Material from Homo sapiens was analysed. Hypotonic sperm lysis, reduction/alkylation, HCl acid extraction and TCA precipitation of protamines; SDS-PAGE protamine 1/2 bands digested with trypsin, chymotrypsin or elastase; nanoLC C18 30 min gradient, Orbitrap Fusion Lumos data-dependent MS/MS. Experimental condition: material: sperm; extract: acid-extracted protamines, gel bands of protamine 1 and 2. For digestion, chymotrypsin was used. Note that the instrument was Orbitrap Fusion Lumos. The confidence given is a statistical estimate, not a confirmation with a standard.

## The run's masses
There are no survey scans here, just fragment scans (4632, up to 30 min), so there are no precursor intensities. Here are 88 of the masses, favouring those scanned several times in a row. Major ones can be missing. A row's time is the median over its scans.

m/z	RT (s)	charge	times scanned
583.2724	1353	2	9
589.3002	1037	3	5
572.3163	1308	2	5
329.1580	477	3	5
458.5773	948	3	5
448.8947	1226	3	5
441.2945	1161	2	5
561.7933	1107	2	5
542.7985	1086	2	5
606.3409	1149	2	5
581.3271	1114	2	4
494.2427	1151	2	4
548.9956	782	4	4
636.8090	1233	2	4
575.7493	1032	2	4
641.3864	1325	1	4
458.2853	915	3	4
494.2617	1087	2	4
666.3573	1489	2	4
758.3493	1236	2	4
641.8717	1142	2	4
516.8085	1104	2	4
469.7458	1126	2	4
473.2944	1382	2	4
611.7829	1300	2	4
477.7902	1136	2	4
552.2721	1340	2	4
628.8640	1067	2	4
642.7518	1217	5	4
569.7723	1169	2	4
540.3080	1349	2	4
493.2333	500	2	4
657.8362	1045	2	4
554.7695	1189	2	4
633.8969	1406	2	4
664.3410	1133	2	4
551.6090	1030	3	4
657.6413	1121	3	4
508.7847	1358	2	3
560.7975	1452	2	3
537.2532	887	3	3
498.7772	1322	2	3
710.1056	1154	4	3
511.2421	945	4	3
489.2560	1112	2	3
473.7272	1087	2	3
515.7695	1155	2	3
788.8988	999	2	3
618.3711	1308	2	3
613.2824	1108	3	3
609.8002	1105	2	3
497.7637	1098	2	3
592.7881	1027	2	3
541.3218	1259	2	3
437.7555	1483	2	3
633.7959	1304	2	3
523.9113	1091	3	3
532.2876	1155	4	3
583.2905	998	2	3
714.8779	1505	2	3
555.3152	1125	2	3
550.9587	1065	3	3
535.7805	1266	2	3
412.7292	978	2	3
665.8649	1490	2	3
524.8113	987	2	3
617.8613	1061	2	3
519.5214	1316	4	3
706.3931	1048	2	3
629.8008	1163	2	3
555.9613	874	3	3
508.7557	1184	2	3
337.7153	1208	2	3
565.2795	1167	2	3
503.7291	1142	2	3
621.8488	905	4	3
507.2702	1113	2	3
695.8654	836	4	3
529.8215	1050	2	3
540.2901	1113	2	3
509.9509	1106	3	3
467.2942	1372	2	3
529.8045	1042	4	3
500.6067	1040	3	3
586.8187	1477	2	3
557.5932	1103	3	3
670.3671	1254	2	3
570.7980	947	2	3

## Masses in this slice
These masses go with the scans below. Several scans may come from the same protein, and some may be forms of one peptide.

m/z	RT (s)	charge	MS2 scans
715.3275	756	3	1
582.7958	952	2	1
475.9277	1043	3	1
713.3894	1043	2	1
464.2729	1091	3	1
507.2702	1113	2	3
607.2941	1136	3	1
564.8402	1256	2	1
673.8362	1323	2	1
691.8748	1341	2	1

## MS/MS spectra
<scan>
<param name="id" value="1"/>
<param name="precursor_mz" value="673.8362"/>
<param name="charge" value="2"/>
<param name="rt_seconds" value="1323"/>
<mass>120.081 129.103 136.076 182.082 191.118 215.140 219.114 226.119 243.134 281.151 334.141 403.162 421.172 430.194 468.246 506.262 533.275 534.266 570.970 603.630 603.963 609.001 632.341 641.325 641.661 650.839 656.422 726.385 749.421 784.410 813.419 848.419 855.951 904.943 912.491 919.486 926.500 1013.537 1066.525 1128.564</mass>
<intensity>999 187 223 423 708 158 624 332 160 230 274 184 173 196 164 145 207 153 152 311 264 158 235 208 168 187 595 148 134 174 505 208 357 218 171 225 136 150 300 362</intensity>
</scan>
Candidate: FADSISKGLM[Oxidation]VY [0.99]
Protein: A-kinase anchor protein 4 (AKAP4, Q5JQC9)
Assignments: imm F = 120.081, imm Y = 136.076, y1 = 182.082, a2 = 191.118, b2 = 219.114, y2 = 281.151, b3 = 334.141, b4-H2O = 403.162, b4 = 421.172, y6 = 726.385, y7-CH4SO = 749.421, y7 = 813.419, b9 = 919.486, y8 = 926.500, y9 = 1013.537, b10 = 1066.525, y10 = 1128.564

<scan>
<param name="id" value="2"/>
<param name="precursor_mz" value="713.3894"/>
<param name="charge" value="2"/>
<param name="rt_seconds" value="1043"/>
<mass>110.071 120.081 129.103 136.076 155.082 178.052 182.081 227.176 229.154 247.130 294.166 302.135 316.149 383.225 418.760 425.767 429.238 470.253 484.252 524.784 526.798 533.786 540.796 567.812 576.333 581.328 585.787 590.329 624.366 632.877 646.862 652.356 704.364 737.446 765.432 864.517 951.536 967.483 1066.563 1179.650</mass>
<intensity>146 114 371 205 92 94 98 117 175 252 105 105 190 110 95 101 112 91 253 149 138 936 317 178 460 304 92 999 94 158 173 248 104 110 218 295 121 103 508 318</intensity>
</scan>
Candidate: RHTKEIVSDLID [0.99]
Protein: A-kinase anchor protein 4 (AKAP4, Q5JQC9)
Assignments: imm H = 110.071, internal LI = 227.176, y2 = 247.130, b2 = 294.166, internal VSD = 302.135, internal SDL = 316.149, b6 2+ = 383.225, internal EIVS = 429.238, b9-H2O 2+ = 524.784, b9 2+ = 533.786, b10-H2O 2+ = 581.328, b10 2+ = 590.329, b11 2+ = 646.862, b5 = 652.356, a6 = 737.446, b6 = 765.432, b7 = 864.517, b8 = 951.536, b9 = 1066.563, b10 = 1179.650

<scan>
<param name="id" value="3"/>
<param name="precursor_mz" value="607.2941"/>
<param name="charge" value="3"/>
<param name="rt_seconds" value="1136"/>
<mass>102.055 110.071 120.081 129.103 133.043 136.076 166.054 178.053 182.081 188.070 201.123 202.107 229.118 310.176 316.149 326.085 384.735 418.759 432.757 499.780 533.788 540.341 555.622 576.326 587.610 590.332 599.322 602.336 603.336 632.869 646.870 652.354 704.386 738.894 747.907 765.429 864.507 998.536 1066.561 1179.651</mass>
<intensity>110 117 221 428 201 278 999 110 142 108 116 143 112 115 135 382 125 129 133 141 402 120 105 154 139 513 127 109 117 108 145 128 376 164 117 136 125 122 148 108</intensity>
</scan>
Compared with scan 2, the neutral mass is about 394.10 Da heavier. The peaks in common include scan 2's b5, b6, b7, b9, b9 2+, b10, b10 2+ and b11 2+.
Candidate: RHTKEIVSDLIDSC[Carbamidomethyl]M[Oxidation] [0.99]
Protein: A-kinase anchor protein 4 (AKAP4, Q5JQC9)
Assignments: imm E = 102.055, imm H = 110.071, imm C(cam) = 133.043, y1 = 166.054, internal DL-CO = 201.123, internal DL = 229.118, internal SDL = 316.149, y2 = 326.085, b7 2+ = 432.757, b9 2+ = 533.788, b10 2+ = 590.332, b11 2+ = 646.870, b5 = 652.354, b12 2+ = 704.386, b13-H2O 2+ = 738.894, b13 2+ = 747.907, b6 = 765.429, b7 = 864.507, b9 = 1066.561, b10 = 1179.651

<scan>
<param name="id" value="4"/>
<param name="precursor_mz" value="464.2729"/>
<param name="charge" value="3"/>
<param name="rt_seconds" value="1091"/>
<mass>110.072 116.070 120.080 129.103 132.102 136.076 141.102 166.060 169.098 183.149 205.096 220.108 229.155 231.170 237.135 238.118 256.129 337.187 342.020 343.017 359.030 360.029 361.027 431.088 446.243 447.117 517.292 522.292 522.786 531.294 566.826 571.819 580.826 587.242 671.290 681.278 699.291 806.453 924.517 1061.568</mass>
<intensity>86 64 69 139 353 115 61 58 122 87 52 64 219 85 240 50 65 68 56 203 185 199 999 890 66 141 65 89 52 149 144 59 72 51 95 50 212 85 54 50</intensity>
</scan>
Candidate: VHSSGKPIPASVVL [0.90]
Protein: A-kinase anchor protein 4 (AKAP4, Q5JQC9)
Assignments: imm H = 110.072, y1 = 132.102, y2 = 231.170, b2 = 237.135, internal PAS-H2O = 238.118, internal PAS = 256.129, b11-H2O 2+ = 522.292, b11 2+ = 531.294, b12-H2O 2+ = 571.819, b12 2+ = 580.826, b8 = 806.453, b11 = 1061.568

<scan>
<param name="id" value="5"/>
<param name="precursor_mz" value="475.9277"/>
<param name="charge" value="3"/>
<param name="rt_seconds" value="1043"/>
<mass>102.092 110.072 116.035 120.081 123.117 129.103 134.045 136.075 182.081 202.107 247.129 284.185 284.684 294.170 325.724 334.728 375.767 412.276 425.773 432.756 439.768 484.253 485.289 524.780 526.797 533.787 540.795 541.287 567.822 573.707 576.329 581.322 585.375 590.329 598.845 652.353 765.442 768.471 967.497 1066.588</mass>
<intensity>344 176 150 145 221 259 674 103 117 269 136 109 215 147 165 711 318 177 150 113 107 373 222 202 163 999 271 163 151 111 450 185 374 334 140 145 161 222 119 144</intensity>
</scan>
Same neutral mass as scan 2, in a different charge state and at about the same time. Shared peaks include scan 2's b2, b5, b6, b9 2+, b10 2+ and y2.
Candidate: RHTKEIVSDLID [0.99]
Protein: A-kinase anchor protein 4 (AKAP4, Q5JQC9)
Assignments: imm H = 110.072, y1-H2O = 116.035, y1 = 134.045, y2 = 247.129, b2 = 294.170, b7 2+ = 432.756, b9-H2O 2+ = 524.780, b9 2+ = 533.787, b10-H2O 2+ = 581.322, b10 2+ = 590.329, b5 = 652.353, b6 = 765.442

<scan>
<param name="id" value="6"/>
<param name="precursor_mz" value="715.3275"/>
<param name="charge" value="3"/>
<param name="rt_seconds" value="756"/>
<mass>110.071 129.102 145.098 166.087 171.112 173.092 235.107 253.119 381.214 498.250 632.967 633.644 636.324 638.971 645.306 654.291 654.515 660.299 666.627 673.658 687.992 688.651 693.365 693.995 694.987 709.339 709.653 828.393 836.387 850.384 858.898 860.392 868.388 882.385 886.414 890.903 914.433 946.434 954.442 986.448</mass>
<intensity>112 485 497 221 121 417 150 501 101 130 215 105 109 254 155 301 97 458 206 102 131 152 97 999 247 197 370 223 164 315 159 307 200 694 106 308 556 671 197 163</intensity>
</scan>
Candidate: TAAEM[Oxidation]RGTGEESREGGQKSF [0.90]
Protein: A-kinase anchor protein 4 (AKAP4, Q5JQC9)
Assignments: a2 = 145.098, y1 = 166.087, b2 = 173.092, y2-H2O = 235.107, y2 = 253.119, y3 = 381.214, y9 2+ = 498.250, p-CH4SO 3+ = 693.995, p-NH3 3+ = 709.653, b17 2+ = 882.385, y16 2+ = 886.414, b18 2+ = 946.434, y18-CH4SO 2+ = 954.442, y18 2+ = 986.448

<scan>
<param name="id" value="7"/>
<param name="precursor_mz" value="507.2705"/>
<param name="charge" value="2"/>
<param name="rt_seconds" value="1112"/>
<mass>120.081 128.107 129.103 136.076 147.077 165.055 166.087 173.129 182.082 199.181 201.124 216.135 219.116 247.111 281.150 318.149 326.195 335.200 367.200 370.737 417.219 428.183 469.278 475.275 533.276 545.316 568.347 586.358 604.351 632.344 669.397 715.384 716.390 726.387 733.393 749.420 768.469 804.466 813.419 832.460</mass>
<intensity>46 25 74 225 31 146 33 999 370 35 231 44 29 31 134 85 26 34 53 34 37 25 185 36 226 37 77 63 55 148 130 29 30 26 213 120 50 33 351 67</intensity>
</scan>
Against scan 1, the neutral mass is about 333.13 Da lighter. Recurring here: scan 1's y1, y2, y6 and y7. Shifted by that mass: that scan's b9 to 586.358 (b6 here), b10 to 733.393 (b7 here).
Candidate: SISKGLM[Oxidation]VY [0.99]
Protein: A-kinase anchor protein 4 (AKAP4, Q5JQC9)
Assignments: imm Y = 136.076, a2 = 173.129, y1 = 182.082, b2 = 201.124, internal SK = 216.135, internal M[Oxidation]V-CO = 219.116, internal M[Oxidation]V = 247.111, y2 = 281.150, internal GLM[Oxidation] = 318.149, b7 2+ = 367.200, internal GLM[Oxidation]V = 417.219, y3 = 428.183, p-CH4SO 2+ = 475.275, b6-H2O = 568.347, b6 = 586.358, b7-CH4SO = 669.397, b7-H2O = 715.384, y6 = 726.387, b7 = 733.393, y7-CH4SO = 749.420, a8 = 804.466, y7 = 813.419, b8 = 832.460

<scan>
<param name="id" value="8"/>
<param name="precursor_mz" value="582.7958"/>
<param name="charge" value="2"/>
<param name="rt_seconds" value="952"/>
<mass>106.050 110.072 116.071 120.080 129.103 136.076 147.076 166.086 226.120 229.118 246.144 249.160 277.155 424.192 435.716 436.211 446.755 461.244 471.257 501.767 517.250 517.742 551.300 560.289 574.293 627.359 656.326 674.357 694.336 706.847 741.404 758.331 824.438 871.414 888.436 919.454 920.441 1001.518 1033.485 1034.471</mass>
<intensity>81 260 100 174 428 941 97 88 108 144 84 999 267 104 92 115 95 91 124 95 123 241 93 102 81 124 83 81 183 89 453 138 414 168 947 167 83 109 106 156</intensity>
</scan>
Candidate: YLM[Oxidation]NRPQNL [0.99]
Protein: A-kinase anchor protein 4 (AKAP4, Q5JQC9)
Assignments: imm Y = 136.076, internal PQ = 226.120, y2-NH3 = 229.118, y2 = 246.144, a2 = 249.160, b2 = 277.155, b3 = 424.192, y7-NH3 2+ = 436.211, y4 = 471.257, b8 2+ = 517.250, y5 = 627.359, b5 = 694.336, y6 = 741.404, y7-CH4SO = 824.438, y7-NH3 = 871.414, y7 = 888.436, b7 = 919.454, y8 = 1001.518, b8 = 1033.485

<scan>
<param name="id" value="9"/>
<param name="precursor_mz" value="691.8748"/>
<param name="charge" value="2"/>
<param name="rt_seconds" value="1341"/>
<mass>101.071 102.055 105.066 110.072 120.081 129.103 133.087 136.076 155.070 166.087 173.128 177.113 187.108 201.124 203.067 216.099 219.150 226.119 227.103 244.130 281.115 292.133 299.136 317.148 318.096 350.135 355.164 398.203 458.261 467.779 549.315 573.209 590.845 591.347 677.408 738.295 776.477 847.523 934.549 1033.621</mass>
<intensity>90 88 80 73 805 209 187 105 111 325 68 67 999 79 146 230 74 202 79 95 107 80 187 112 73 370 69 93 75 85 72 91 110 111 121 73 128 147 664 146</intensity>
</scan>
Candidate: SDFVSAVKRNLF [0.99]
Protein: A-kinase anchor protein 4 (AKAP4, Q5JQC9)
Assignments: imm F = 120.081, y1 = 166.087, internal VS = 187.108, b2 = 203.067, b3 = 350.135, y8 2+ = 467.779, y4 = 549.315, y10 2+ = 590.845, y10 2+ isotope = 591.347, y5 = 677.408, y6 = 776.477, y7 = 847.523, y8 = 934.549, y9 = 1033.621

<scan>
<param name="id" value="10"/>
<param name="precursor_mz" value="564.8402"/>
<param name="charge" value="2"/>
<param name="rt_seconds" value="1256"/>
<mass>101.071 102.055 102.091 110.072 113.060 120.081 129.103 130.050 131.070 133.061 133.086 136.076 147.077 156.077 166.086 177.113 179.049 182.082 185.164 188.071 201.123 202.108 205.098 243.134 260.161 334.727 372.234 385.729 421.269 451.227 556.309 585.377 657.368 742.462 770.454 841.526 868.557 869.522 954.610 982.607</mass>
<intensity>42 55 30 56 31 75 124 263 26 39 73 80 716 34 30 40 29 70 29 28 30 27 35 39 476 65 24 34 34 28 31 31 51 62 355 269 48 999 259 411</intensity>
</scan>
Candidate: VNRLSSLVIQ [0.90]
Protein: A-kinase anchor protein 4 (AKAP4, Q5JQC9)
Assignments: imm Q = 101.071, y1-NH3 = 130.050, y1 = 147.077, internal LS = 201.123, y2-NH3 = 243.134, y2 = 260.161, b7 2+ = 385.729, b6 = 657.368, a7 = 742.462, b7 = 770.454, a8 = 841.526, b8 = 869.522, a9 = 954.610, b9 = 982.607

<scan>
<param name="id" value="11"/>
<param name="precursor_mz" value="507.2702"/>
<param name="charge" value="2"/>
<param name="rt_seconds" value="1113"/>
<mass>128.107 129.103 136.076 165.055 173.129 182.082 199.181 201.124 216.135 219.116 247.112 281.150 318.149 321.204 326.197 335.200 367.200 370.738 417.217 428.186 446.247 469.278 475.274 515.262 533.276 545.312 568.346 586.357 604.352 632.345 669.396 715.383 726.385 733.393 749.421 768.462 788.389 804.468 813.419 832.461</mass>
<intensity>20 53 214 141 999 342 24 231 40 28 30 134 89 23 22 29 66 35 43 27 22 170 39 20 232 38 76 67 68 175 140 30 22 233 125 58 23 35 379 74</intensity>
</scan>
The same precursor as scan 7 and at about the same time. Shared peaks include scan 7's b7, b7 2+, b8, y1, y2, y3, y6 and y7.
Candidate: SISKGLM[Oxidation]VY [0.99]
Protein: A-kinase anchor protein 4 (AKAP4, Q5JQC9)
Assignments: imm Y = 136.076, a2 = 173.129, y1 = 182.082, b2 = 201.124, internal SK = 216.135, internal M[Oxidation]V-CO = 219.116, internal M[Oxidation]V = 247.112, y2 = 281.150, internal GLM[Oxidation] = 318.149, b7 2+ = 367.200, internal GLM[Oxidation]V = 417.217, y3 = 428.186, internal KGLM[Oxidation] = 446.247, p-CH4SO 2+ = 475.274, b6-H2O = 568.346, b6 = 586.357, b7-CH4SO = 669.396, b7-H2O = 715.383, y6 = 726.385, b7 = 733.393, y7-CH4SO = 749.421, b8-CH4SO = 768.462, a8 = 804.468, y7 = 813.419, b8 = 832.461

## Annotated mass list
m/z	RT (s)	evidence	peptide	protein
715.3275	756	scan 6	TAAEM[Oxidation]RGTGEESREGGQKSF	AKAP4
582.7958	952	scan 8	YLM[Oxidation]NRPQNL	AKAP4
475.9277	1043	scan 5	RHTKEIVSDLID	AKAP4
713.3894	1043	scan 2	RHTKEIVSDLID	AKAP4
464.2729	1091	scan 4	VHSSGKPIPASVVL	AKAP4
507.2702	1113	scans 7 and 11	SISKGLM[Oxidation]VY	AKAP4
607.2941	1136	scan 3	RHTKEIVSDLIDSC[Carbamidomethyl]M[Oxidation]	AKAP4
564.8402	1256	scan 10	VNRLSSLVIQ	AKAP4
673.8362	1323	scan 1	FADSISKGLM[Oxidation]VY	AKAP4
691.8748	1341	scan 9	SDFVSAVKRNLF	AKAP4

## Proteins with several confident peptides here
- Scans 1, 2, 3, 4, 5, 6, 7, 8, 9, 10 and 11: 9 peptides of A-kinase anchor protein 4 (AKAP4, Q5JQC9). These scans cover residues 167-175, 221-230, 282-301, 325-336, 354-367, 373-387 and 401-412 of its 854 residues.